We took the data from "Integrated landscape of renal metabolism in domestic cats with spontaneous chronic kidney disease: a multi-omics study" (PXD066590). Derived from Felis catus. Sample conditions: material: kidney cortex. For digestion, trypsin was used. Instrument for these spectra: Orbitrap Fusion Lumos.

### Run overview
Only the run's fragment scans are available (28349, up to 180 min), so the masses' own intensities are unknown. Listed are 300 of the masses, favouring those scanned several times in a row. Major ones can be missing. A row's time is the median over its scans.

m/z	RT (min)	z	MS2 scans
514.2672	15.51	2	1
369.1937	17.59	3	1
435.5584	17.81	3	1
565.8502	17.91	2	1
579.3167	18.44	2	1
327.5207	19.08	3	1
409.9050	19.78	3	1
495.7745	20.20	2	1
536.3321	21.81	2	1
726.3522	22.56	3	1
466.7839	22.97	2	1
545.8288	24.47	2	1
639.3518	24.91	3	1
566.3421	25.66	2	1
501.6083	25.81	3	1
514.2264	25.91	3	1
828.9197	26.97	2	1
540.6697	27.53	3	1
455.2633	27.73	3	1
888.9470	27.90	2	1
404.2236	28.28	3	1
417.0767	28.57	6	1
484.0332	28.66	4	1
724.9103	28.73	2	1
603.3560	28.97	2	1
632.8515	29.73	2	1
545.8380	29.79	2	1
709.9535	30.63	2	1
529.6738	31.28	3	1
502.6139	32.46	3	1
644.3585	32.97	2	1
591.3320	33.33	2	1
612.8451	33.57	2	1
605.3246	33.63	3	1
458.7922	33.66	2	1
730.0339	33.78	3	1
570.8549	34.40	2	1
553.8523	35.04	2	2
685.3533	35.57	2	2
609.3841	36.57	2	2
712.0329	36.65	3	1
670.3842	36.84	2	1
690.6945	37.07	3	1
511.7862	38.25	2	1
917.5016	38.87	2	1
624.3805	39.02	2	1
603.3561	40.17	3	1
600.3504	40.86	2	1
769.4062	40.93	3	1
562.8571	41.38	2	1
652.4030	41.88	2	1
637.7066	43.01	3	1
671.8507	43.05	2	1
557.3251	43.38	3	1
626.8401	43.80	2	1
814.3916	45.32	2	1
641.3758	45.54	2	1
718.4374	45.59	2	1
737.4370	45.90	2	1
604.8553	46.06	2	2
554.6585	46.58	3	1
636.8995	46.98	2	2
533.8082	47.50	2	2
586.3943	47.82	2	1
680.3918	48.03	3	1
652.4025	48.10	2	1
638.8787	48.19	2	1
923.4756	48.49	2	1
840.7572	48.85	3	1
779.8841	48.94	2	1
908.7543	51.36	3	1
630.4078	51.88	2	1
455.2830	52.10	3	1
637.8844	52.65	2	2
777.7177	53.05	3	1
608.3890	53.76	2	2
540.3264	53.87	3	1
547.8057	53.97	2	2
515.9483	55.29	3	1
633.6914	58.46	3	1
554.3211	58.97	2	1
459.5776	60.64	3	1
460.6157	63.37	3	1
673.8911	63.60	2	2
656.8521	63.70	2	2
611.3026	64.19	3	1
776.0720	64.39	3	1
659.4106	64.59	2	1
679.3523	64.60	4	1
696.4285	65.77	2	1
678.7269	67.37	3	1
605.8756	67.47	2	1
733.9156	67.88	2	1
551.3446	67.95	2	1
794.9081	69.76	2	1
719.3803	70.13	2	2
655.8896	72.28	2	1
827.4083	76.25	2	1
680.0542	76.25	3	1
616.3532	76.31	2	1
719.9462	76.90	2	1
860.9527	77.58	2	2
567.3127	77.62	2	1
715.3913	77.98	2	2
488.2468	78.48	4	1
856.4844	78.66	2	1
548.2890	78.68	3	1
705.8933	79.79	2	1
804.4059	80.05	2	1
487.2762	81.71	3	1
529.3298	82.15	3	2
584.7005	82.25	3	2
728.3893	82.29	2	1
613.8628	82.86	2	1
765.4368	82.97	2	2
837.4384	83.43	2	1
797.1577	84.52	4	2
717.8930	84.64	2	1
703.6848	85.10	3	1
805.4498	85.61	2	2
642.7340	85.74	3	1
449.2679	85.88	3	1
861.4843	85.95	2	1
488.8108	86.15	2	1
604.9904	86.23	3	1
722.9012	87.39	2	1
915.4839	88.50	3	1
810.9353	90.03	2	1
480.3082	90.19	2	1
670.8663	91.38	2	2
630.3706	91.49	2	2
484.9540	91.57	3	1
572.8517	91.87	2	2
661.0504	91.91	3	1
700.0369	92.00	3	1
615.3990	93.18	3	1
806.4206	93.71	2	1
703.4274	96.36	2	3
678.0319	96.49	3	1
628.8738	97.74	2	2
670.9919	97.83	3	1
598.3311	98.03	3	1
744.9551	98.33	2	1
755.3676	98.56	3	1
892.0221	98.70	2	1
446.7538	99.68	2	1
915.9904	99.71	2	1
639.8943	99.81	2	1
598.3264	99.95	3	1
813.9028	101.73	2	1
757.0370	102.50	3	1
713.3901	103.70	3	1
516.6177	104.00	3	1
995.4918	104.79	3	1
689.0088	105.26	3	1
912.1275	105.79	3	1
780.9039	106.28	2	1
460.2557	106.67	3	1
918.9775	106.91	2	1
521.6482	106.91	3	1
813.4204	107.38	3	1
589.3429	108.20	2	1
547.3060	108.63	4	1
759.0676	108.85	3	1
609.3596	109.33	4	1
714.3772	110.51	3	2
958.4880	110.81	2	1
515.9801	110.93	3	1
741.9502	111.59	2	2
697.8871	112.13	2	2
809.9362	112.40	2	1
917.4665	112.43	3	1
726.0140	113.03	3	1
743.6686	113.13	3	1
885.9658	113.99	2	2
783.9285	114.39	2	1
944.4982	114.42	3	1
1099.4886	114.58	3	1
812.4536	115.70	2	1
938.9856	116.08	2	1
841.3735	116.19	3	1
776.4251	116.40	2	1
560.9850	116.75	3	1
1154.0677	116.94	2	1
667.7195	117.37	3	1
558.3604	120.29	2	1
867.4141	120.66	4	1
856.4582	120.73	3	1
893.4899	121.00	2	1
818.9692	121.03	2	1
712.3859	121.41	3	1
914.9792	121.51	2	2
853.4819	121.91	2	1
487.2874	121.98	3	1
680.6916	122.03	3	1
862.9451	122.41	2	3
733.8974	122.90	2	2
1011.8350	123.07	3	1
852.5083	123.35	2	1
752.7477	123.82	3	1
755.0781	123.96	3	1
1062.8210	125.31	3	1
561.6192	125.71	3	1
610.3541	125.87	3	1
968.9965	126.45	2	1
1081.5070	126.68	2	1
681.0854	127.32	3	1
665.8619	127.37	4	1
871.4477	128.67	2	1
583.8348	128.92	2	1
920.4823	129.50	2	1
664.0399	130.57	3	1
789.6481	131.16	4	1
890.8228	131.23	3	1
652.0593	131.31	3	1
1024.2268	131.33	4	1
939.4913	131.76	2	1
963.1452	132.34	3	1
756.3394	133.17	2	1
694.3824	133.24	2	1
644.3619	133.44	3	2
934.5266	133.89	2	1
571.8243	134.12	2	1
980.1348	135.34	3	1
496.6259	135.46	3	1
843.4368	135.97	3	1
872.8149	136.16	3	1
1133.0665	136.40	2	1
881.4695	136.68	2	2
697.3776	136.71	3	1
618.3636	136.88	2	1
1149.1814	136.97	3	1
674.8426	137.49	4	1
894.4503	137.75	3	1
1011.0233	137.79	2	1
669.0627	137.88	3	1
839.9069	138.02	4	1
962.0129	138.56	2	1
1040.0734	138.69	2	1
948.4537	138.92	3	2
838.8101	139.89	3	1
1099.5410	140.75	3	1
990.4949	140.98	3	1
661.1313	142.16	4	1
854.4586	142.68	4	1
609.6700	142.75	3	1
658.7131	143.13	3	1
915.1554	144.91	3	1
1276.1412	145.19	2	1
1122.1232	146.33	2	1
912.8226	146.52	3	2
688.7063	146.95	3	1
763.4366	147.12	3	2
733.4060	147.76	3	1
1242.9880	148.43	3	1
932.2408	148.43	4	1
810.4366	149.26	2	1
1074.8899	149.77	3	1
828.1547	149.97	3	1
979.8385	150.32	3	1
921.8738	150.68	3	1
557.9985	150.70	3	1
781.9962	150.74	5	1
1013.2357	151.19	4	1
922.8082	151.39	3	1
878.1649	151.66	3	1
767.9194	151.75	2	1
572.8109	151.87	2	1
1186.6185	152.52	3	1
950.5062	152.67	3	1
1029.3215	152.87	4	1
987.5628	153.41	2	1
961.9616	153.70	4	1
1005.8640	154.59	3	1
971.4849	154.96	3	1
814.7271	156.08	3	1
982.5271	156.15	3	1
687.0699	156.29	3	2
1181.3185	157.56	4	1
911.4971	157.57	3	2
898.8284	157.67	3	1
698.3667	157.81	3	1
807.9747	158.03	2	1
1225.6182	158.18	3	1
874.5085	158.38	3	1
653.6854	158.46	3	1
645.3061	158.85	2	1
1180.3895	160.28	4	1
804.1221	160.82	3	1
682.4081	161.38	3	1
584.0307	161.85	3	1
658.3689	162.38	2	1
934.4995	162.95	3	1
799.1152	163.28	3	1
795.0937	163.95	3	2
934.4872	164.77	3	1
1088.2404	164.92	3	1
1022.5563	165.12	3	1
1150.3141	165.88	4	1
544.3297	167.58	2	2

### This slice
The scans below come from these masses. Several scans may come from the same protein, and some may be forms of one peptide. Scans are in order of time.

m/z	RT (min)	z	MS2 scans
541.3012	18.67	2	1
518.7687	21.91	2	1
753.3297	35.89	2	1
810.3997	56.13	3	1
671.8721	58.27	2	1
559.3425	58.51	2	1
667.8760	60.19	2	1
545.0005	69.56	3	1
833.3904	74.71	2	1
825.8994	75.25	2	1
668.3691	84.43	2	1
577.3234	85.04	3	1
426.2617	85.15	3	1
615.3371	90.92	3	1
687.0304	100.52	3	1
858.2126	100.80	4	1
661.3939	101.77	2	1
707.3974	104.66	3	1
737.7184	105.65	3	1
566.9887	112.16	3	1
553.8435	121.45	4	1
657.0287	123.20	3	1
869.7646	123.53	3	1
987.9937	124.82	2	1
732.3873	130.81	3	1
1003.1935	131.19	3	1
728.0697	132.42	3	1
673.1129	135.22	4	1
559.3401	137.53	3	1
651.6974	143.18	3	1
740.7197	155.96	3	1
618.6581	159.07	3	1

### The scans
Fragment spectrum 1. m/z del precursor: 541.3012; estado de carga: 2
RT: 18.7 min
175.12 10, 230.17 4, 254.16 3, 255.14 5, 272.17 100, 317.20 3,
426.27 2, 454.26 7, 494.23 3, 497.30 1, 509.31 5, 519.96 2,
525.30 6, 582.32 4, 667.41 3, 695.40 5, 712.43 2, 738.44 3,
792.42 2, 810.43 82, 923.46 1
Matched peaks: 175.12 [y1 +R]; 272.17 [y2 +P]; 317.20 [b1 +(tmt)-S]; 454.26 [b2 +H]; 525.30 [b3 +A]; 582.32 [b4 +G]; 695.40 [b5 +L]; 810.43 [b6 +D]; 254.16 [y2-18]; 255.14 [y2-17]; 792.42 [b6-18]; 426.27 [a2]; 497.30 [a3]; 667.41 [a5]; 230.17 [whole tag]
Suggested sequence: (tmt)-SHAGLDPR (prob. 0.99)

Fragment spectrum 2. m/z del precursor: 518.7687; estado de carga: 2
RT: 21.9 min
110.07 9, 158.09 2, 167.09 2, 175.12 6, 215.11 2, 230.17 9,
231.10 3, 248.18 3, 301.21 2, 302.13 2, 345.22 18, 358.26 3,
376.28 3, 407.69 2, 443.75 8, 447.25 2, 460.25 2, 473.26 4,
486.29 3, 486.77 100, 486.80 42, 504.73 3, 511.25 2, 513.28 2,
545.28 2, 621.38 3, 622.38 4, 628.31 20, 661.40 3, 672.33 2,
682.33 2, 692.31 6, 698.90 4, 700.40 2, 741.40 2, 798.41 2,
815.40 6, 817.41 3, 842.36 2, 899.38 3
Matched peaks: 175.12 [y1 +R]; 345.22 [y3 +LG]; 460.25 [y4 +D]; 301.21 [b1 +(tmt)-A]; 692.31 [b4 +M(ox)ED]; 158.09 [y1-17]; 215.11 [y2-17]; 672.33 [y6-64]; 513.28 [b3-64]; 628.31 [b4-64]; 741.40 [b5-64]; 798.41 [b6-64]; 486.77 [prec-64^2+]; 230.17 [whole tag]
Suggested sequence: (tmt)-AM(ox)EDLGR (prob. 0.90)

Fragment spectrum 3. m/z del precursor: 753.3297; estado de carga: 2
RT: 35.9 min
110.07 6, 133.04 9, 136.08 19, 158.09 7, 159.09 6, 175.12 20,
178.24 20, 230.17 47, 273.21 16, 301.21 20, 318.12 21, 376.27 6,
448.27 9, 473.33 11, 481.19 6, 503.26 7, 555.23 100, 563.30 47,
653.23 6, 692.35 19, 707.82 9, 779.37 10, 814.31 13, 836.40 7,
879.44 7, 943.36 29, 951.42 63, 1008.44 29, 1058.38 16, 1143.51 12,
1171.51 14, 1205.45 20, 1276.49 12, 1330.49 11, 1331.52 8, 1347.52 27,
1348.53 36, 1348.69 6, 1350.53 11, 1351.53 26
Matched peaks: 175.12 [y1 +R]; 555.23 [y4 +GYC(cam)]; 814.31 [y7 +SGD]; 943.36 [y8 +E]; 1058.38 [y9 +D]; 1205.45 [y10 +F]; 301.21 [b1 +(tmt)-A]; 448.27 [b2 +F]; 563.30 [b3 +D]; 692.35 [b4 +E]; 779.37 [b5 +S]; 836.40 [b6 +G]; 951.42 [b7 +D]; 1008.44 [b8 +G]; 1171.51 [b9 +Y]; 158.09 [y1-17]; 318.12 [y2-17]; 481.19 [y3-17]; 653.23 [y5-17]; 273.21 [a1]; 1143.51 [a9]; 133.04 [imm C(cam)]; 136.08 [imm Y]; 230.17 [whole tag]
Suggested sequence: (tmt)-AFDESGDGYC(cam)R (prob. 0.99)

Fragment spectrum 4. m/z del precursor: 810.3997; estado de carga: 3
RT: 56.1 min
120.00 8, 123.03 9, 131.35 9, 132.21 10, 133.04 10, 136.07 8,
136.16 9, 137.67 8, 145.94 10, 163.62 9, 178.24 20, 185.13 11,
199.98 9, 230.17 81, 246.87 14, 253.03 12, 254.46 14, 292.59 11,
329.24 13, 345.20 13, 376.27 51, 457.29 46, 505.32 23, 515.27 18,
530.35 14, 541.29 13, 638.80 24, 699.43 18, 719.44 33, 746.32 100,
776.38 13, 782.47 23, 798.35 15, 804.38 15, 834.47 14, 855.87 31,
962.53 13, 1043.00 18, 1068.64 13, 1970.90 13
Matched peaks: 376.27 [y1 +K(tmt)]; 505.32 [y2 +E]; 719.44 [y4 +TL]; 834.47 [y5 +D]; 962.53 [y6 +Q]; 1043.00 [y15^2+]; 345.20 [b1 +(tmt)-D]; 798.35 [b11^2+]; 855.87 [b12^2+ +D]; 541.29 [b3-17]; 804.38 [prec-18^3+]; 133.04 [imm C(cam)]; 136.07 [imm Y]; 230.17 [whole tag]
Suggested sequence: (tmt)-DGRPLC(cam)ESC(cam)YQDTLEK(tmt) (prob. 0.90)

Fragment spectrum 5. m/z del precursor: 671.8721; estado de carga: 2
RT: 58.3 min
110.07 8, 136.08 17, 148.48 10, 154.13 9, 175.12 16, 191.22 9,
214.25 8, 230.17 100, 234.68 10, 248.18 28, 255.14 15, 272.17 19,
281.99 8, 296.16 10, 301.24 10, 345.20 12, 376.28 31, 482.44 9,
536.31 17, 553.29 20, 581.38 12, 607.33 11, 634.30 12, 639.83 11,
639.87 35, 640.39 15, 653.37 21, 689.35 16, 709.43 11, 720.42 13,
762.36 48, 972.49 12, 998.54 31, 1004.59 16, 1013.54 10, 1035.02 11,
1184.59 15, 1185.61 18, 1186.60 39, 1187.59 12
Matched peaks: 175.12 [y1 +R]; 272.17 [y2 +P]; 581.38 [y5 +PLV]; 709.43 [y6 +Q]; 998.54 [y9 +ASM]; 345.20 [b1 +(tmt)-D]; 634.30 [b4 +ASM]; 762.36 [b5 +Q]; 972.49 [b7 +PL]; 255.14 [y2-17]; 230.17 [whole tag]
Suggested sequence: (tmt)-DASMQPLVPR (prob. 0.99)

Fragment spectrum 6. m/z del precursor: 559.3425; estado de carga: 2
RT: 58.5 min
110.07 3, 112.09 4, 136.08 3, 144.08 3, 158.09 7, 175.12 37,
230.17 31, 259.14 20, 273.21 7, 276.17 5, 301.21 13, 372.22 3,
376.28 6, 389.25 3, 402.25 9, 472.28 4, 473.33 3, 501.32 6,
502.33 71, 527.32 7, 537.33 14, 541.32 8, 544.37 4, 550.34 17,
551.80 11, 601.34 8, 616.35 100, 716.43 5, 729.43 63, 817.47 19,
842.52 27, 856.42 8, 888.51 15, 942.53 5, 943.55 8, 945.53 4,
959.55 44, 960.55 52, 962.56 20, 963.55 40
Matched peaks: 175.12 [y1 +R]; 276.17 [y2 +T]; 389.25 [y3 +I]; 502.33 [y4 +L]; 716.43 [y6 +VD]; 817.47 [y7 +T]; 301.21 [b1 +(tmt)-A]; 402.25 [b2 +T]; 501.32 [b3 +V]; 616.35 [b4 +D]; 729.43 [b5 +L]; 842.52 [b6 +I]; 158.09 [y1-17]; 259.14 [y2-17]; 372.22 [y3-17]; 273.21 [a1]; 473.33 [a3]; 550.34 [prec-18^2+]; 112.09 [imm R-17]; 230.17 [whole tag]
Suggested sequence: (tmt)-ATVDLITR (prob. 0.99)

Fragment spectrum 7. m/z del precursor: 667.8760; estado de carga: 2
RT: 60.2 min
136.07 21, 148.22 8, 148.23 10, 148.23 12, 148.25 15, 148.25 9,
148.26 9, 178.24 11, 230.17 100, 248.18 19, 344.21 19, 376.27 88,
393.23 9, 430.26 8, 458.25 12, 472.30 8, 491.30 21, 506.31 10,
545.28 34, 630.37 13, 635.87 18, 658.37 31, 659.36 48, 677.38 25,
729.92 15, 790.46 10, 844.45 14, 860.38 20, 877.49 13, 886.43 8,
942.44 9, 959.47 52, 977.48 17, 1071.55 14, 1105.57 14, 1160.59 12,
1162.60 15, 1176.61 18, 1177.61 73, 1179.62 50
Matched peaks: 376.27 [y1 +K(tmt)]; 491.30 [y2 +D]; 677.38 [y3 +W]; 790.46 [y4 +L]; 877.49 [y5 +S]; 344.21 [b1 +(tmt)-N]; 458.25 [b2 +N]; 545.28 [b3 +S]; 658.37 [b4 +L]; 844.45 [b5 +W]; 959.47 [b6 +D]; 942.44 [b6-17]; 430.26 [a2]; 630.37 [a4]; 659.36 [prec-17^2+]; 230.17 [whole tag]
Suggested sequence: (tmt)-NNSLWDK(tmt) (prob. 0.99)

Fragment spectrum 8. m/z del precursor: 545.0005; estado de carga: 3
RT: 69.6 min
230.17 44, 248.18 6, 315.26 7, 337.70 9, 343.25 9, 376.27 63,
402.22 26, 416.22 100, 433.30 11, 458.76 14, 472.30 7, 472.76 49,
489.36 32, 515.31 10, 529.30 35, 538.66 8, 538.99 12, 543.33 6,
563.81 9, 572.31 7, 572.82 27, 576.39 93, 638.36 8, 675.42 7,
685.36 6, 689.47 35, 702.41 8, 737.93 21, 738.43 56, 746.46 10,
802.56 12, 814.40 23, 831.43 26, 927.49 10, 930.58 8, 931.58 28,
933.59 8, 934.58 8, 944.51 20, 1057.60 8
Matched peaks: 376.27 [y1 +K(tmt)]; 489.36 [y2 +L]; 576.39 [y3 +S]; 689.47 [y4 +I]; 802.56 [y5 +I]; 831.43 [b5]; 416.22 [b5^2+]; 944.51 [b6 +I]; 472.76 [b6^2+]; 1057.60 [b7 +I]; 529.30 [b7^2+]; 572.82 [b8^2+ +S]; 685.36 [b4-17]; 814.40 [b5-17]; 927.49 [b6-17]; 563.81 [b8-18^2+]; 538.99 [prec-18^3+]; 230.17 [whole tag]
Suggested sequence: (tmt)-RC(cam)GVEIISLK(tmt) (prob. 0.99)

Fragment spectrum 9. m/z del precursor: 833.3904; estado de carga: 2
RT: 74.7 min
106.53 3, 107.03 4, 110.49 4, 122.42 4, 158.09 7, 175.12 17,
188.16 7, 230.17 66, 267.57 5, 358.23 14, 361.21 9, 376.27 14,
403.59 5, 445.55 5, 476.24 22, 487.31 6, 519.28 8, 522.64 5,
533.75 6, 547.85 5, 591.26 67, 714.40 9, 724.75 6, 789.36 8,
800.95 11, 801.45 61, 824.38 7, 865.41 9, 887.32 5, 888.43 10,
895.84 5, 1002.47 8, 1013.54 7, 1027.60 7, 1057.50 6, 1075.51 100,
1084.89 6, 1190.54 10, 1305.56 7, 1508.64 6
Matched peaks: 175.12 [y1 +R]; 1075.51 [y9]; 1190.54 [y10 +D]; 1305.56 [y11 +D]; 361.21 [b1 +(tmt)-M]; 476.24 [b2 +D]; 591.26 [b3 +D]; 789.36 [b5 +PT]; 888.43 [b6 +V]; 1002.47 [b7 +N]; 158.09 [y1-17]; 1057.50 [y9-18]; 824.38 [prec-18^2+]; 230.17 [whole tag]
Suggested sequence: (tmt)-MDDPTVNWSSER (prob. 0.99)

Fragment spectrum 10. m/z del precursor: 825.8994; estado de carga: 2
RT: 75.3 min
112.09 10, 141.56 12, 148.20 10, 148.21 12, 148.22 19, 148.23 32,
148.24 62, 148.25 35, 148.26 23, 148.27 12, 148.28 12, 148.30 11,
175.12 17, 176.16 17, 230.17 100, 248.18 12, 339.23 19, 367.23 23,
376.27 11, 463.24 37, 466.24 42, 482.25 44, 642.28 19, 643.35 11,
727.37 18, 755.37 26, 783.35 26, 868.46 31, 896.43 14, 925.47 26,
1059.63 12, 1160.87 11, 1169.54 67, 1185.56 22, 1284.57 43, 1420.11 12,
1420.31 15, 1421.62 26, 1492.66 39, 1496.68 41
Matched peaks: 175.12 [y1 +R]; 466.24 [y4 +FSG]; 783.35 [y7 +GME]; 896.43 [y8 +L]; 1169.54 [y10 +C(cam)L]; 1284.57 [y11 +D]; 367.23 [b1 +(tmt)-H]; 482.25 [b2 +D]; 642.28 [b3 +C(cam)]; 755.37 [b4 +L]; 868.46 [b5 +L]; 925.47 [b6 +G]; 463.24 [b6^2+]; 1185.56 [b8 +ME]; 339.23 [a1]; 727.37 [a4]; 112.09 [imm R-17]; 230.17 [whole tag]
Suggested sequence: (tmt)-HDC(cam)LLGMEFSGR (prob. 0.99)

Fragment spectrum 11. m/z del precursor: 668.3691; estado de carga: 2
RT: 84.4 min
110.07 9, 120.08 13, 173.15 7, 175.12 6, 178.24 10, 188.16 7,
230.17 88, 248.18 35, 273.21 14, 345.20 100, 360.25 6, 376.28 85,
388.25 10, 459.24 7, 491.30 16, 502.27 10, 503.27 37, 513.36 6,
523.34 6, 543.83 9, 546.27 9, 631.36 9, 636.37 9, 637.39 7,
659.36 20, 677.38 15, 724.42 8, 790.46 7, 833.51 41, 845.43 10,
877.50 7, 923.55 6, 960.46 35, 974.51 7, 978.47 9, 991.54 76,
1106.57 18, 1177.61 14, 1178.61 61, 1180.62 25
Against scan 7, this peptide measures about 0.99 Da heavier. Shared peaks include that scan's y1, y2, y3, y4 and y5. Shifted by that mass: scan 7's b1 to 345.20, b2 to 459.24, b3 to 546.27, b4 to 659.36, b5 to 845.43.
Matched peaks: 376.28 [y1 +K(tmt)]; 491.30 [y2 +D]; 677.38 [y3 +W]; 790.46 [y4 +L]; 877.50 [y5 +S]; 991.54 [y6 +N]; 345.20 [b1 +(tmt)-N(deam)]; 459.24 [b2 +N]; 546.27 [b3 +S]; 659.36 [b4 +L]; 845.43 [b5 +W]; 960.46 [b6 +D]; 974.51 [y6-17]; 631.36 [a4]; 230.17 [whole tag]
Suggested sequence: (tmt)-N(deam)NSLWDK(tmt) (prob. 0.99)

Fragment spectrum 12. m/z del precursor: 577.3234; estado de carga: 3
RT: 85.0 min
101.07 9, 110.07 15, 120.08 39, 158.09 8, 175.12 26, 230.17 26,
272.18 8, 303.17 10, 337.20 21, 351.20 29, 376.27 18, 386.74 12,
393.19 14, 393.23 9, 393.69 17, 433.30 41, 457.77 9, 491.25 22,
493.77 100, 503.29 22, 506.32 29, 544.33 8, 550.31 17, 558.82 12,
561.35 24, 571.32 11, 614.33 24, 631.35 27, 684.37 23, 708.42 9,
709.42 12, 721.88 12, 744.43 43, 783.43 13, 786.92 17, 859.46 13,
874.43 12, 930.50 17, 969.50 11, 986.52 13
Matched peaks: 175.12 [y1 +R]; 503.29 [y4 +SQL]; 631.35 [y5 +Q]; 744.43 [y6 +L]; 859.46 [y7 +D]; 930.50 [y8 +A]; 351.20 [b3^2+ +(tmt)-RWE]; 986.52 [b6 +VAD]; 493.77 [b6^2+]; 550.31 [b7^2+ +L]; 614.33 [b8^2+ +Q]; 721.88 [b10^2+ +SQ]; 158.09 [y1-17]; 684.37 [b3-17]; 783.43 [b4-17]; 969.50 [b6-17]; 571.32 [prec-18^3+]; 101.07 [imm Q]; 230.17 [whole tag]
Suggested sequence: (tmt)-RWEVADLQSQLR (prob. 0.99)

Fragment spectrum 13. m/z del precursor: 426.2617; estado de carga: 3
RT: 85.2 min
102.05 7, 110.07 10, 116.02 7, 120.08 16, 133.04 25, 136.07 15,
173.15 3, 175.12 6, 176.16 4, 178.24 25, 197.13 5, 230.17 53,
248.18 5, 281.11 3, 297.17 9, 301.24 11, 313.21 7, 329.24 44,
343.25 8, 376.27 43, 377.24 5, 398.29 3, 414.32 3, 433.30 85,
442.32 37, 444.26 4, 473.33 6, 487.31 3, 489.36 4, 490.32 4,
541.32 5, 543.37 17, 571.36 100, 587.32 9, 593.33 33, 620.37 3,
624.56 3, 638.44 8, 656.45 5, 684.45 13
Matched peaks: 376.27 [y1 +K(tmt)]; 433.30 [y2 +G]; 593.33 [y3 +C(cam)]; 297.17 [y3^2+]; 329.24 [b1 +(tmt)-V]; 442.32 [b2 +L]; 571.36 [b3 +E]; 684.45 [b4 +L]; 301.24 [a1]; 414.32 [a2]; 543.37 [a3]; 656.45 [a4]; 102.05 [imm E]; 133.04 [imm C(cam)]; 230.17 [whole tag]
Suggested sequence: (tmt)-VLELC(cam)GK(tmt) (prob. 0.95)

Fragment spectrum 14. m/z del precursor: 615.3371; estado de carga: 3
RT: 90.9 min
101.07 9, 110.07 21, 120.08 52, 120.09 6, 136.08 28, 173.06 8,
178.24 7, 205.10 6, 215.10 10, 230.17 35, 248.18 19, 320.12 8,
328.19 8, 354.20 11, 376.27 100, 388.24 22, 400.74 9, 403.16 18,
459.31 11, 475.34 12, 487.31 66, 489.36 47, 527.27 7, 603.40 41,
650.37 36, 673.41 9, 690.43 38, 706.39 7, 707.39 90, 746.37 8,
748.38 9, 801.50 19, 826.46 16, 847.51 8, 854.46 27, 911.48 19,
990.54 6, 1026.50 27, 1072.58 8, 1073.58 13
Matched peaks: 376.27 [y1 +K(tmt)]; 489.36 [y2 +L]; 603.40 [y3 +N]; 690.43 [y4 +S]; 990.54 [y7 +GDQ]; 388.24 [b2 +(tmt)-SA]; 487.31 [b3 +V]; 650.37 [b4 +Y]; 707.39 [b5 +G]; 854.46 [b6 +F]; 911.48 [b7 +G]; 1026.50 [b8 +D]; 673.41 [y4-17]; 400.74 [y5-18^2+]; 459.31 [a3]; 826.46 [a6]; 173.06 [int. GD]; 205.10 [int. GF]; 320.12 [int. FGD]; 101.07 [imm Q]; 120.08 [imm F]; 136.08 [imm Y]; 230.17 [whole tag]
Suggested sequence: (tmt)-SAVYGFGDQSNLK(tmt) (prob. 0.99)

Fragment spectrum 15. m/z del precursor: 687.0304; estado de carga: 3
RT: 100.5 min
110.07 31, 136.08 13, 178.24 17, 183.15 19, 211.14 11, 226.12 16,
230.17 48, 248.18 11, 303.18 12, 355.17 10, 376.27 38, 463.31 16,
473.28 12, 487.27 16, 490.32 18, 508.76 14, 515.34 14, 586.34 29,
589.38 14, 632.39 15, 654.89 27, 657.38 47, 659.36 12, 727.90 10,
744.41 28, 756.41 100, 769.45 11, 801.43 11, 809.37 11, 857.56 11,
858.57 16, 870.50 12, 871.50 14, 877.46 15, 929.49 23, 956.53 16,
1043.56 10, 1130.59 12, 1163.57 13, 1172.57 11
Matched peaks: 303.18 [y3 +AGR]; 473.28 [y5 +AV]; 659.36 [y6 +W]; 756.41 [y7 +P]; 956.53 [y9 +SL]; 1043.56 [y10 +S]; 1130.59 [y11 +S]; 487.27 [b2 +(tmt)-EQ]; 586.34 [b3 +V]; 657.38 [b4 +A]; 744.41 [b5 +S]; 801.43 [b6 +G]; 929.49 [b7 +Q]; 1172.57 [b10-18]; 183.15 [int. LP-28]; 211.14 [int. LP]; 355.17 [int. PWA]; 230.17 [whole tag]
Suggested sequence: (tmt)-EQVASGQSSSLPWAVAGR (prob. 0.99)

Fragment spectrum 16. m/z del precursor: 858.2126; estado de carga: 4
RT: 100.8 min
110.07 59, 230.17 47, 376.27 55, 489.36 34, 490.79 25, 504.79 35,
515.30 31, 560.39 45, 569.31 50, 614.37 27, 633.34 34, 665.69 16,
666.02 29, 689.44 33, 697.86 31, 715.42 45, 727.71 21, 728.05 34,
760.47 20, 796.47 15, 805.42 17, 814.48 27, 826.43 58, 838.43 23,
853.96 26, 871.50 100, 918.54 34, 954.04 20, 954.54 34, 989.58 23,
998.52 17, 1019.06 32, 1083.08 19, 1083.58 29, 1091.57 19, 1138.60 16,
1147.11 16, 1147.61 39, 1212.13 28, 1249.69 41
Matched peaks: 376.27 [y1 +K(tmt)]; 489.36 [y2 +I]; 560.39 [y3 +A]; 689.44 [y4 +E]; 760.47 [y5 +A]; 918.54 [y7 +GT]; 989.58 [y8 +A]; 1249.69 [y10 +PY]; 954.04 [y14^2+]; 1083.08 [y16^2+ +EE]; 1147.11 [y17^2+ +Q]; 515.30 [b3 +(tmt)-GVE]; 614.37 [b4 +V]; 715.42 [b5 +T]; 814.48 [b6 +V]; 871.50 [b7 +G]; 504.79 [b8^2+ +H]; 569.31 [b9^2+ +E]; 633.34 [b10^2+ +Q]; 697.86 [b11^2+ +E]; 665.69 [b15^3+]; 727.71 [b16^3+ +W]; 1138.60 [y17-17^2+]; 796.47 [b6-18]; 853.96 [prec-17^4+]; 110.07 [imm H]; 230.17 [whole tag]; 666.02 [b15^3+ isotope]; 728.05 [b16^3+ isotope]; 954.54 [y14^2+ isotope]; 1083.58 [y16^2+ isotope]; 1147.61 [y17^2+ isotope]
Suggested sequence: (tmt)-GVEVTVGHEQEEGGK(tmt)WPYAGTAEAIK(tmt) (prob. 0.99)

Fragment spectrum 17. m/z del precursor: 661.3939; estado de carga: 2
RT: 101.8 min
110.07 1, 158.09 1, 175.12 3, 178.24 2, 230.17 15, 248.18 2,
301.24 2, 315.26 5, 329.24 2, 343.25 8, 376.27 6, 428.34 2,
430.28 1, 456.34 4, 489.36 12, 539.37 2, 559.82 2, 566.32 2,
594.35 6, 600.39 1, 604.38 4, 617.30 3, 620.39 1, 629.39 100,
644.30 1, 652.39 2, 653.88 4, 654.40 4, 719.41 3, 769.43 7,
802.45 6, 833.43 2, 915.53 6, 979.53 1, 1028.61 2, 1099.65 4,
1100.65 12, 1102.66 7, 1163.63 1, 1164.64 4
Matched peaks: 376.27 [y1 +K(tmt)]; 489.36 [y2 +L]; 604.38 [y3 +D]; 719.41 [y4 +D]; 979.53 [y6 +LM(ox)]; 343.25 [b1 +(tmt)-L]; 456.34 [b2 +L]; 833.43 [b5 +M(ox)DD]; 802.45 [y5-64]; 915.53 [y6-64]; 539.37 [b3-64]; 654.40 [b4-64]; 769.43 [b5-64]; 315.26 [a1]; 428.34 [a2]; 629.39 [prec-64^2+]; 652.39 [prec-18^2+]; 230.17 [whole tag]
Suggested sequence: (tmt)-LLM(ox)DDLK(tmt) (prob. 0.99)

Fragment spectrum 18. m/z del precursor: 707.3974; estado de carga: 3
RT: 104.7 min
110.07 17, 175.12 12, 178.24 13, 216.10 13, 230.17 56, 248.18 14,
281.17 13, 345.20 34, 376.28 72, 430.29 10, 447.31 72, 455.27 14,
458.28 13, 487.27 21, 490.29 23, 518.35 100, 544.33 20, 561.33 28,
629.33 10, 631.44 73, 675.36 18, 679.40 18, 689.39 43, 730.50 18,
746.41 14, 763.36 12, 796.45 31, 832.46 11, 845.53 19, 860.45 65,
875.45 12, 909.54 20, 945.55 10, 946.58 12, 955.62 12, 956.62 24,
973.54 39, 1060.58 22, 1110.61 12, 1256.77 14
Matched peaks: 376.28 [y1 +K(tmt)]; 447.31 [y2 +A]; 518.35 [y3 +A]; 631.44 [y4 +L]; 730.50 [y5 +V]; 845.53 [y6 +D]; 946.58 [y7 +T]; 490.29 [b2 +(tmt)-M(ox)I]; 561.33 [b3 +A]; 689.39 [b4 +Q]; 746.41 [b5 +G]; 860.45 [b6 +N]; 973.54 [b7 +L]; 1060.58 [b8 +S]; 430.29 [y2-17]; 796.45 [b6-64]; 909.54 [b7-64]; 1110.61 [b9-64]; 832.46 [a6]; 945.55 [a7]; 216.10 [int. NT]; 230.17 [whole tag]
Suggested sequence: (tmt)-M(ox)IAQGNLSNTDVLAAK(tmt) (prob. 0.99)

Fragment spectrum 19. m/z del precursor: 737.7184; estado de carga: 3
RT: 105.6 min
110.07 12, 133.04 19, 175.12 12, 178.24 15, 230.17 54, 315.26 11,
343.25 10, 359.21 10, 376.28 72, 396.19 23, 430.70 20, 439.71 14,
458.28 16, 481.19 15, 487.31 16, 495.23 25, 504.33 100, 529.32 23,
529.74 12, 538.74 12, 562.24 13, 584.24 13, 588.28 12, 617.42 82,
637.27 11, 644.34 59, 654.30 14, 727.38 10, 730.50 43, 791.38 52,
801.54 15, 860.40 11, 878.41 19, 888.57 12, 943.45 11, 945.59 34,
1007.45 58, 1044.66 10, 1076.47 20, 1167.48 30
Matched peaks: 376.28 [y1 +K(tmt)]; 504.33 [y2 +Q]; 617.42 [y3 +I]; 730.50 [y4 +L]; 801.54 [y5 +A]; 888.57 [y6 +S]; 945.59 [y7 +G]; 1044.66 [y8 +V]; 359.21 [b1 +(tmt)-E]; 458.28 [b2 +V]; 529.32 [b3 +A]; 644.34 [b4 +D]; 791.38 [b5 +M(ox)]; 878.41 [b6 +S]; 1007.45 [b7 +E]; 1167.48 [b8 +C(cam)]; 487.31 [y2-17]; 727.38 [b5-64]; 860.40 [b6-18]; 943.45 [b7-64]; 133.04 [imm C(cam)]; 230.17 [whole tag]
Suggested sequence: (tmt)-EVADM(ox)SEC(cam)VGSALIQK(tmt) (prob. 0.99)

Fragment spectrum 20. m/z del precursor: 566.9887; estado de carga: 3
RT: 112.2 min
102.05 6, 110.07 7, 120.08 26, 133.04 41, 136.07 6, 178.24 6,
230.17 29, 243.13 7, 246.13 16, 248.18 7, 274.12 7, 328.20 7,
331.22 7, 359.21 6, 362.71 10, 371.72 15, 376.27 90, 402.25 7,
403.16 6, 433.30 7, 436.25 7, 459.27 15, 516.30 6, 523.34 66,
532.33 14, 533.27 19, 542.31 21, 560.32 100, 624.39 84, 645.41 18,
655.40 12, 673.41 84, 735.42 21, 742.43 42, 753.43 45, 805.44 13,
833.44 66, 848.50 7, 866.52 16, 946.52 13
Matched peaks: 376.27 [y1 +K(tmt)]; 523.34 [y2 +F]; 624.39 [y3 +T]; 753.43 [y4 +E]; 866.52 [y5 +L]; 331.22 [b1 +(tmt)-T]; 402.25 [b2 +A]; 459.27 [b3 +G]; 560.32 [b4 +T]; 673.41 [b5 +I]; 833.44 [b6 +C(cam)]; 946.52 [b7 +L]; 735.42 [y4-18]; 848.50 [y5-18]; 542.31 [b4-18]; 655.40 [b5-18]; 532.33 [a4]; 645.41 [a5]; 805.44 [a6]; 243.13 [int. LE]; 246.13 [int. IC(cam)-28]; 274.12 [int. IC(cam)]; 403.16 [int. C(cam)LE]; 102.05 [imm E]; 120.08 [imm F]; 133.04 [imm C(cam)]; 230.17 [whole tag]
Suggested sequence: (tmt)-TAGTIC(cam)LETFK(tmt) (prob. 0.99)

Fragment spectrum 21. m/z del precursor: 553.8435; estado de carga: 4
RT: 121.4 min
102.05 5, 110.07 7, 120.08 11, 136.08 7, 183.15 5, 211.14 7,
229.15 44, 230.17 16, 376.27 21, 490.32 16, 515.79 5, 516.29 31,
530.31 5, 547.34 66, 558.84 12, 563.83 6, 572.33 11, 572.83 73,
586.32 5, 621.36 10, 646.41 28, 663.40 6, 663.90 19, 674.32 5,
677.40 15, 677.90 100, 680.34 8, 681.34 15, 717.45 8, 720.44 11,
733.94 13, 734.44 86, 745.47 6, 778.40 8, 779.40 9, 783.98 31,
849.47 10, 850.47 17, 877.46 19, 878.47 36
Matched peaks: 376.27 [y1 +K(tmt)]; 490.32 [y2 +N]; 547.34 [y3 +G]; 646.41 [y4 +V]; 745.47 [y5 +V]; 674.32 [b4]; 516.29 [b5^2+ +K(tmt)]; 572.83 [b6^2+ +I]; 621.36 [b7^2+ +P]; 677.90 [b8^2+ +L]; 734.44 [b9^2+ +L]; 783.98 [b10^2+ +V]; 530.31 [y3-17]; 563.83 [b6-18^2+]; 183.15 [int. IP-28]; 211.14 [int. IP]; 102.05 [imm E]; 230.17 [whole tag]
Suggested sequence: (tmt)-AEEDK(tmt)IPLLVVGNK(tmt) (prob. 0.99)

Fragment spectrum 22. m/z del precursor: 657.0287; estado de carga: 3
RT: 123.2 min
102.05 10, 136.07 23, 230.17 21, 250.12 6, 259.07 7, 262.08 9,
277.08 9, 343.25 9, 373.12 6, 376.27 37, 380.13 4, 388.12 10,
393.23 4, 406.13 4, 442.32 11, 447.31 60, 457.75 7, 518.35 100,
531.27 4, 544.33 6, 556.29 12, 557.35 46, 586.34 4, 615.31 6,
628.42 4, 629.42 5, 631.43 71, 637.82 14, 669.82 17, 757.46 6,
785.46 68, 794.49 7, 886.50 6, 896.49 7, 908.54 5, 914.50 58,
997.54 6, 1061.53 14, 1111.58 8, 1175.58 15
Matched peaks: 376.27 [y1 +K(tmt)]; 447.31 [y2 +A]; 518.35 [y3 +A]; 631.43 [y4 +L]; 794.49 [y5 +Y]; 908.54 [y6 +N]; 343.25 [b1 +(tmt)-L]; 442.32 [b2 +V]; 557.35 [b3 +D]; 785.46 [b5 +VE]; 914.50 [b6 +E]; 1061.53 [b7 +M(ox)]; 1175.58 [b8 +N]; 896.49 [b6-18]; 997.54 [b7-64]; 1111.58 [b8-64]; 757.46 [a5]; 886.50 [a6]; 259.07 [int. EM(ox)-18]; 262.08 [int. M(ox)N]; 277.08 [int. EM(ox)]; 388.12 [int. EEM(ox)-18]; 406.13 [int. EEM(ox)]; 102.05 [imm E]; 136.07 [imm Y]; 230.17 [whole tag]
Suggested sequence: (tmt)-LVDVEEM(ox)NYLAAK(tmt) (prob. 0.99)

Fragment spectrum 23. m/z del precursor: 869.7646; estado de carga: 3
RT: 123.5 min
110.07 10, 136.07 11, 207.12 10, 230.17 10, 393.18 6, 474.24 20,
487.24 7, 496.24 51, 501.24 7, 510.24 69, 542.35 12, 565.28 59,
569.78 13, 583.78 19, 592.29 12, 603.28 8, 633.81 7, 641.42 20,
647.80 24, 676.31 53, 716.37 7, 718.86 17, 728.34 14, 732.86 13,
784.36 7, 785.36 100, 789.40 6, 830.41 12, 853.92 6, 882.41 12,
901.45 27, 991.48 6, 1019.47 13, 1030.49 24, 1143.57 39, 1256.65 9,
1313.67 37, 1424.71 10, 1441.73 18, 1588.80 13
Matched peaks: 474.24 [y5]; 603.28 [y6 +E]; 716.37 [y7 +L]; 830.41 [y8 +N]; 901.45 [y9 +A]; 1030.49 [y10 +E]; 1143.57 [y11 +L]; 1256.65 [y12 +I]; 1313.67 [y13 +G]; 1441.73 [y14 +Q]; 1588.80 [y15 +F]; 565.28 [b3 +(tmt)-GYD]; 728.34 [b4 +Y]; 785.36 [b5 +G]; 882.41 [b6 +P]; 1019.47 [b7 +H]; 510.24 [b7^2+]; 583.78 [b8^2+ +F]; 647.80 [b9^2+ +Q]; 676.31 [b10^2+ +G]; 732.86 [b11^2+ +I]; 789.40 [b12^2+ +L]; 853.92 [b13^2+ +E]; 1424.71 [y14-17]; 501.24 [b7-18^2+]; 991.48 [a7]; 110.07 [imm H]; 136.07 [imm Y]; 230.17 [whole tag]
Suggested sequence: (tmt)-GYDYGPHFQGILEANLEGNAGR (prob. 0.99)

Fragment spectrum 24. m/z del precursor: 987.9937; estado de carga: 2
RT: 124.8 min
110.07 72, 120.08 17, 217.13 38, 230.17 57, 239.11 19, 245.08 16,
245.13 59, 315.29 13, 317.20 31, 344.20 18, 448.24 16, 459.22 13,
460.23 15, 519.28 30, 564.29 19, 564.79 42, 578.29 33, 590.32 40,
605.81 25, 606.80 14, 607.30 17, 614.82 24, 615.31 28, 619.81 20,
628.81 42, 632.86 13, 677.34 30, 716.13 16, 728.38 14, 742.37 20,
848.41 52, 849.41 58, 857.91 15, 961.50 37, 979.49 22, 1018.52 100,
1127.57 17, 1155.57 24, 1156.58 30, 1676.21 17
Matched peaks: 1127.57 [y10]; 564.29 [y10^2+]; 317.20 [b1 +(tmt)-S]; 448.24 [b2 +M]; 519.28 [b3 +A]; 590.32 [b4 +A]; 677.34 [b5 +S]; 848.41 [b7 +GN]; 961.50 [b8 +L]; 1018.52 [b9 +G]; 1155.57 [b10 +H]; 578.29 [b10^2+]; 628.81 [b11^2+ +T]; 619.81 [b11-18^2+]; 742.37 [b13-17^2+]; 849.41 [b15-17^2+]; 979.49 [prec-17^2+]; 217.13 [int. PF-28]; 239.11 [int. HT]; 245.08 [int. DE]; 245.13 [int. PF]; 344.20 [int. PFV]; 459.22 [int. PFVD]; 110.07 [imm H]; 120.08 [imm F]; 230.17 [whole tag]; 1156.58 [b10 isotope]
Suggested sequence: (tmt)-SMAASGNLGHTPFVDEL (prob. 0.99)

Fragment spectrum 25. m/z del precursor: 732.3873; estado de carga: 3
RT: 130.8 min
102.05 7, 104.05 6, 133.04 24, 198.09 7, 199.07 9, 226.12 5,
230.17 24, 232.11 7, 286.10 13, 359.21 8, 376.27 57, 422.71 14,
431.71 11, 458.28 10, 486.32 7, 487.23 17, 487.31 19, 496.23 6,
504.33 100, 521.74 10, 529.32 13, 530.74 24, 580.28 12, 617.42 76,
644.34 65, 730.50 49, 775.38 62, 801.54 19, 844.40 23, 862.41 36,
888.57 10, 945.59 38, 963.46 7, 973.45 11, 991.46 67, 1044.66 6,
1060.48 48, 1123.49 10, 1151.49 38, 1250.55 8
Against scan 19, this peptide measures about 15.99 Da lighter. Shared peaks include that scan's y1, y2, y3, y4, y5, y6, y7 and y8. Shifted by that mass: that scan's b5 to 775.38, b6 to 862.41, b7 to 991.46, b8 to 1151.49.
Matched peaks: 376.27 [y1 +K(tmt)]; 504.33 [y2 +Q]; 617.42 [y3 +I]; 730.50 [y4 +L]; 801.54 [y5 +A]; 888.57 [y6 +S]; 945.59 [y7 +G]; 1044.66 [y8 +V]; 359.21 [b1 +(tmt)-E]; 458.28 [b2 +V]; 529.32 [b3 +A]; 644.34 [b4 +D]; 775.38 [b5 +M]; 862.41 [b6 +S]; 991.46 [b7 +E]; 1151.49 [b8 +C(cam)]; 1250.55 [b9 +V]; 486.32 [y2-18]; 487.31 [y2-17]; 844.40 [b6-18]; 973.45 [b7-18]; 963.46 [a7]; 1123.49 [a8]; 102.05 [imm E]; 104.05 [imm M]; 133.04 [imm C(cam)]; 230.17 [whole tag]
Suggested sequence: (tmt)-EVADMSEC(cam)VGSALIQK(tmt) (prob. 0.99)

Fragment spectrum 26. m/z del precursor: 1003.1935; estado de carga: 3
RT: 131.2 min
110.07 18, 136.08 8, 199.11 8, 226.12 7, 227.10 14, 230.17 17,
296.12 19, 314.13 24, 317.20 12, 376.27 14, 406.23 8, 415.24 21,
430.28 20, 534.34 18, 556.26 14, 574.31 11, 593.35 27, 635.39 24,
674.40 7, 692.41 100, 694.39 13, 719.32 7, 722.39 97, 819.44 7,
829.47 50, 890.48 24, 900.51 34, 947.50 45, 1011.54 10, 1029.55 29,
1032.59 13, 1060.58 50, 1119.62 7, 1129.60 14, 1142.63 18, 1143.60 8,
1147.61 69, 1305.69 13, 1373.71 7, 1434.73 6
Matched peaks: 376.27 [y1 +K(tmt)]; 534.34 [y3 +GT]; 635.39 [y4 +T]; 692.41 [y5 +G]; 829.47 [y6 +H]; 415.24 [y6^2+]; 900.51 [y7 +A]; 1029.55 [y8 +E]; 1142.63 [y9 +I]; 1305.69 [y10 +Y]; 1434.73 [y11 +E]; 317.20 [b1 +(tmt)-S]; 430.28 [b2 +L]; 593.35 [b3 +Y]; 722.39 [b4 +E]; 819.44 [b5 +P]; 890.48 [b6 +A]; 947.50 [b7 +G]; 1060.58 [b8 +L]; 1147.61 [b9 +S]; 1373.71 [b11 +PE]; 674.40 [y5-18]; 406.23 [y6-18^2+]; 1011.54 [y8-18]; 1129.60 [b9-18]; 694.39 [a4]; 1032.59 [a8]; 1119.62 [a9]; 199.11 [int. EP-28]; 226.12 [int. PAG]; 227.10 [int. EP]; 296.12 [int. SPE-18]; 314.13 [int. SPE]; 556.26 [int. PESLE]; 719.32 [int. PESLEY]; 110.07 [imm H]; 136.08 [imm Y]; 230.17 [whole tag]
Suggested sequence: (tmt)-SLYEPAGLSPESLEYIEAHGTGTK(tmt) (prob. 0.99)

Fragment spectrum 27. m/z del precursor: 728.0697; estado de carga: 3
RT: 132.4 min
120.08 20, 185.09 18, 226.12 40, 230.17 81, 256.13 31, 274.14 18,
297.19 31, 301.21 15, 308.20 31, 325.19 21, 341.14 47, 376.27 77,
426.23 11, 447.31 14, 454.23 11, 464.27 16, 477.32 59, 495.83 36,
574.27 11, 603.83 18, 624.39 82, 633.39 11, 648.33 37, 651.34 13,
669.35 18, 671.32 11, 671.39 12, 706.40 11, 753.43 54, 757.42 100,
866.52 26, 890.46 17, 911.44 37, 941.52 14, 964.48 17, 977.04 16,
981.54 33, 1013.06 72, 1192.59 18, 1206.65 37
Matched peaks: 376.27 [y1 +K(tmt)]; 477.32 [y2 +T]; 624.39 [y3 +F]; 753.43 [y4 +E]; 866.52 [y5 +L]; 981.54 [y6 +D]; 1206.65 [y8 +PQ]; 603.83 [y8^2+]; 757.42 [y11^2+ +PPL]; 274.14 [b3 +TTA]; 669.35 [b8]; 185.09 [b2-18]; 256.13 [b3-18]; 651.34 [b8-18]; 226.12 [int. PQ]; 308.20 [int. PPL]; 325.19 [int. PAGV]; 341.14 [int. PQD]; 454.23 [int. LPQD]; 648.33 [int. PPLPQD]; 120.08 [imm F]; 230.17 [whole tag]
Suggested sequence: TTAAPAGVPPLPQDLEFTK(tmt) (prob. 0.99)

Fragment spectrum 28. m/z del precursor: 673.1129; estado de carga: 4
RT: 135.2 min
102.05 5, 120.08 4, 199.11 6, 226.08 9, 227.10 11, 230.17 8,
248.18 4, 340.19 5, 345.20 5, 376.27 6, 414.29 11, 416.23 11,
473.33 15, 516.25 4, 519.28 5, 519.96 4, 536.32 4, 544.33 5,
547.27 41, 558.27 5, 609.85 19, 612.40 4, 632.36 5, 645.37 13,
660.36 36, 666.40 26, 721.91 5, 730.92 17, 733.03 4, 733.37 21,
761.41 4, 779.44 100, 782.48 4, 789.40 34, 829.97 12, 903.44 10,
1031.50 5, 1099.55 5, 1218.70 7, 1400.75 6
Matched peaks: 376.27 [y1 +K(tmt)]; 473.33 [y2 +P]; 414.29 [y5^2+ +VVR]; 536.32 [y7^2+ +ED]; 1218.70 [y8 +F]; 609.85 [y8^2+]; 666.40 [y9^2+ +L]; 730.92 [y10^2+ +E]; 779.44 [y11^2+ +P]; 519.96 [y11^3+]; 829.97 [y12^2+ +T]; 345.20 [b1 +(tmt)-D]; 416.23 [b2 +A]; 547.27 [b3 +M]; 660.36 [b4 +L]; 789.40 [b5 +E]; 903.44 [b6 +N]; 1031.50 [b7 +Q]; 612.40 [y3-17]; 721.91 [y10-18^2+]; 519.28 [a3]; 632.36 [a4]; 761.41 [a5]; 199.11 [int. TP]; 227.10 [int. PE]; 340.19 [int. PEL]; 102.05 [imm E]; 120.08 [imm F]; 230.17 [whole tag]
Suggested sequence: (tmt)-DAMLENQTPELFEDVVRPK(tmt) (prob. 0.99)

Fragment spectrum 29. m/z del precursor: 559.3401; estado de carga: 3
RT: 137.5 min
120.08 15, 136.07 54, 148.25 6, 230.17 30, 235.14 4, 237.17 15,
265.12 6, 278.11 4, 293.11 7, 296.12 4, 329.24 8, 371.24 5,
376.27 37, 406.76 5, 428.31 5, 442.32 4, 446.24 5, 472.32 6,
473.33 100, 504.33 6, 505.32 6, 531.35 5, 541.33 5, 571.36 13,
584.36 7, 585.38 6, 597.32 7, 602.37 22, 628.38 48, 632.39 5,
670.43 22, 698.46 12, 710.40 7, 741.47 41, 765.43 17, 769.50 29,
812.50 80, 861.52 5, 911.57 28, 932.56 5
Matched peaks: 376.27 [y1 +K(tmt)]; 473.33 [y2 +P]; 237.17 [y2^2+]; 602.37 [y3 +E]; 765.43 [y4 +Y]; 329.24 [b1 +(tmt)-V]; 442.32 [b2 +L]; 628.38 [b4 +AD]; 741.47 [b5 +L]; 812.50 [b6 +A]; 911.57 [b7 +V]; 584.36 [y3-18]; 265.12 [int. YE-28]; 293.11 [int. YE]; 136.07 [imm Y]; 230.17 [whole tag]
Suggested sequence: (tmt)-VLADLAVYEPK(tmt) (prob. 0.99)

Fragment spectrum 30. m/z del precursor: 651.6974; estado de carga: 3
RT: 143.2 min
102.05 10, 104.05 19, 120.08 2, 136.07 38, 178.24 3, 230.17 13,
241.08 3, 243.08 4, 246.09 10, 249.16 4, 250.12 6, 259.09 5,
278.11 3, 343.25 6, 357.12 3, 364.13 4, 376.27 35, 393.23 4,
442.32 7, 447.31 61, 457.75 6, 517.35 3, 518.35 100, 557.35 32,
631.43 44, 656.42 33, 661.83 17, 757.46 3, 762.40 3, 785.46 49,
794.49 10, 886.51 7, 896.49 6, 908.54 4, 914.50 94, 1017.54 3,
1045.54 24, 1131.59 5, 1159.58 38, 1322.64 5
Against scan 22, the neutral mass is about 15.99 Da lighter. Recurring here: that scan's b5, b6, y1, y2, y3, y4, y5 and y6. Shifted by that mass: that scan's b7 to 1045.54, b8 to 1159.58.
Matched peaks: 376.27 [y1 +K(tmt)]; 447.31 [y2 +A]; 518.35 [y3 +A]; 631.43 [y4 +L]; 794.49 [y5 +Y]; 908.54 [y6 +N]; 343.25 [b1 +(tmt)-L]; 442.32 [b2 +V]; 557.35 [b3 +D]; 656.42 [b4 +V]; 785.46 [b5 +E]; 914.50 [b6 +E]; 1045.54 [b7 +M]; 1159.58 [b8 +N]; 1322.64 [b9 +Y]; 896.49 [b6-18]; 757.46 [a5]; 886.51 [a6]; 1017.54 [a7]; 1131.59 [a8]; 241.08 [int. EE-18]; 246.09 [int. MN]; 250.12 [int. NY-28]; 259.09 [int. EE]; 278.11 [int. NY]; 102.05 [imm E]; 104.05 [imm M]; 136.07 [imm Y]; 230.17 [whole tag]
Suggested sequence: (tmt)-LVDVEEMNYLAAK(tmt) (prob. 0.99)

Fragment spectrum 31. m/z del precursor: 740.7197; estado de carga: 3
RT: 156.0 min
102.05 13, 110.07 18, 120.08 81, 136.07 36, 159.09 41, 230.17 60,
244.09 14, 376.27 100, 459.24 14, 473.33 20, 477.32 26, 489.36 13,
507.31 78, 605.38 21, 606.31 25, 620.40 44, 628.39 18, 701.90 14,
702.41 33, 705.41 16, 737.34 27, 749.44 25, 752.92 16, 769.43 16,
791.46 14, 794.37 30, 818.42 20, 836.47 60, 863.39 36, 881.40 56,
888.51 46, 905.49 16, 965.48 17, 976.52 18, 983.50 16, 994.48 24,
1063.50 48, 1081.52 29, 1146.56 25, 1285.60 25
Matched peaks: 376.27 [y1 +K(tmt)]; 507.31 [y2 +M]; 620.40 [y3 +L]; 749.44 [y4 +E]; 836.47 [y5 +S]; 459.24 [b2 +(tmt)-ND]; 606.31 [b3 +F]; 737.34 [b4 +M]; 794.37 [b5 +G]; 881.40 [b6 +S]; 994.48 [b7 +L]; 1081.52 [b8 +S]; 1285.60 [b10 +FG]; 863.39 [b6-18]; 1063.50 [b8-18]; 102.05 [imm E]; 120.08 [imm F]; 230.17 [whole tag]
Suggested sequence: (tmt)-NDFMGSLSFGVSELMK(tmt) (prob. 0.99)

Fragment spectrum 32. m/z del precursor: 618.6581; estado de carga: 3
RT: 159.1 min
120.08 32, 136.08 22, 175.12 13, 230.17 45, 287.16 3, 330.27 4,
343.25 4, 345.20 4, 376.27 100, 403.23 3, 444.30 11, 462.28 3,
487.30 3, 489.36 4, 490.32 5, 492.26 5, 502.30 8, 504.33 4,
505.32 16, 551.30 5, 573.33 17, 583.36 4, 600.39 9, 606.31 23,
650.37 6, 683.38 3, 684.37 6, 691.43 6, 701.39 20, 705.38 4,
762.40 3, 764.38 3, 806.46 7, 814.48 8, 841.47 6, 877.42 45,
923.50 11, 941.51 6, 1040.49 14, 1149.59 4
Matched peaks: 175.12 [y1 +R]; 403.23 [y3 +LD]; 502.30 [y4 +V]; 573.33 [y5 +A]; 701.39 [y6 +Q]; 814.48 [y7 +I]; 1149.59 [y10 +GDY]; 345.20 [b1 +(tmt)-D]; 492.26 [b2 +F]; 606.31 [b3 +N]; 705.38 [b4 +V]; 762.40 [b5 +G]; 877.42 [b6 +D]; 1040.49 [b7 +Y]; 683.38 [y6-18]; 684.37 [y6-17]; 120.08 [imm F]; 136.08 [imm Y]; 230.17 [whole tag]
Suggested sequence: (tmt)-DFNVGDYIQAVLDR (prob. 0.99)

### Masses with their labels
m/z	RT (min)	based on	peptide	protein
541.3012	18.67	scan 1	(tmt)-SHAGLDPR	FASN
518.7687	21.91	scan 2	(tmt)-AM(ox)EDLGR	ACSL1
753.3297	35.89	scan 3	(tmt)-AFDESGDGYC(cam)R	FASN
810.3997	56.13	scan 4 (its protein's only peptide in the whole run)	(tmt)-DGRPLC(cam)ESC(cam)YQDTLEK(tmt)	FBLIM1 (rests on one peptide)
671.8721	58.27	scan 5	(tmt)-DASMQPLVPR	PCLO
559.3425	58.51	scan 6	(tmt)-ATVDLITR	FASN
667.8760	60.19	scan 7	(tmt)-NNSLWDK(tmt)	ACSL1
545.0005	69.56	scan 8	(tmt)-RC(cam)GVEIISLK(tmt)	ACSL1
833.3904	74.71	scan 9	(tmt)-MDDPTVNWSSER	GSPT1
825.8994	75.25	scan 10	(tmt)-HDC(cam)LLGMEFSGR	FASN
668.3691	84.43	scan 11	(tmt)-N(deam)NSLWDK(tmt)	ACSL1
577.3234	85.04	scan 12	(tmt)-RWEVADLQSQLR	UQCRC2
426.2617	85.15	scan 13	(tmt)-VLELC(cam)GK(tmt)	ES1 protein homolog, mitochondrial (A0ABI7YWJ1)
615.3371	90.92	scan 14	(tmt)-SAVYGFGDQSNLK(tmt)	SCCPDH
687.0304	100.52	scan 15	(tmt)-EQVASGQSSSLPWAVAGR	SCCPDH
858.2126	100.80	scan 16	(tmt)-GVEVTVGHEQEEGGK(tmt)WPYAGTAEAIK(tmt)	ES1 protein homolog, mitochondrial (A0ABI7YWJ1)
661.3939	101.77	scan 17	(tmt)-LLM(ox)DDLK(tmt)	ACSL1
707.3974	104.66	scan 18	(tmt)-M(ox)IAQGNLSNTDVLAAK(tmt)	UQCRC2
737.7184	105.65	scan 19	(tmt)-EVADM(ox)SEC(cam)VGSALIQK(tmt)	ACSL1
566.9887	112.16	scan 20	(tmt)-TAGTIC(cam)LETFK(tmt)	GSPT1
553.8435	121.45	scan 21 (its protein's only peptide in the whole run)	(tmt)-AEEDK(tmt)IPLLVVGNK(tmt)	RALB (rests on one peptide)
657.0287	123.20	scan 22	(tmt)-LVDVEEM(ox)NYLAAK(tmt)	ACSL1
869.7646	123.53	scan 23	(tmt)-GYDYGPHFQGILEANLEGNAGR	FASN
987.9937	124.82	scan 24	(tmt)-SMAASGNLGHTPFVDEL	UQCRC2
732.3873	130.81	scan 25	(tmt)-EVADMSEC(cam)VGSALIQK(tmt)	ACSL1
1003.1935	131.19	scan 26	(tmt)-SLYEPAGLSPESLEYIEAHGTGTK(tmt)	FASN
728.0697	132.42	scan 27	TTAAPAGVPPLPQDLEFTK(tmt)	UQCRC2
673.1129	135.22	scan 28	(tmt)-DAMLENQTPELFEDVVRPK(tmt)	FASN
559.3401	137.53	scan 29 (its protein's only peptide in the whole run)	(tmt)-VLADLAVYEPK(tmt)	Mitochondrial ribosomal protein L20 (A0ABI7YH77) (rests on one peptide)
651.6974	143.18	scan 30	(tmt)-LVDVEEMNYLAAK(tmt)	ACSL1
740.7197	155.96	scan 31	(tmt)-NDFMGSLSFGVSELMK(tmt)	PRKCA
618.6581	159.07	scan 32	(tmt)-DFNVGDYIQAVLDR	PYGL

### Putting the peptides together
- Scans 1, 3, 6, 10, 23, 26 and 28: 7 peptides of Fatty acid synthase (FASN, A0ABI7YDG3). These scans cover residues 367-377, 428-451, 1153-1174, 1750-1761, 2132-2150 and 2556-2571 of its 2668 residues.
- Scans 2, 7, 8, 11, 17, 19, 22, 25 and 30: 6 peptides of Long-chain-fatty-acid--CoA ligase (ACSL1, A0ABI7X0L3). These scans cover residues 125-140, 240-256, 350-356, 408-414 and 491-503 of its 698 residues.
- Scans 9 and 20: 2 peptides of Tr-type G domain-containing protein (GSPT1, A0ABI7W9G8). These scans cover residues 363-374 and 600-610 of its 640 residues.
- Scans 12, 18, 24 and 27: 4 peptides of Ubiquinol-cytochrome c reductase core protein 2 (UQCRC2, A0ABI7YQ76). These scans cover residues 24-42, 148-159, 360-375 and 437-453 of its 453 residues.
- Scans 13 and 16: 2 peptides of ES1 protein homolog, mitochondrial (A0ABI7YWJ1). These scans cover residues 154-179 and 227-233 of its 233 residues.
- Scans 14 and 15: 2 peptides of Saccharopine dehydrogenase-like oxidoreductase (SCCPDH, A0ABI7WRZ7). These scans cover residues 30-47 and 199-211 of its 443 residues.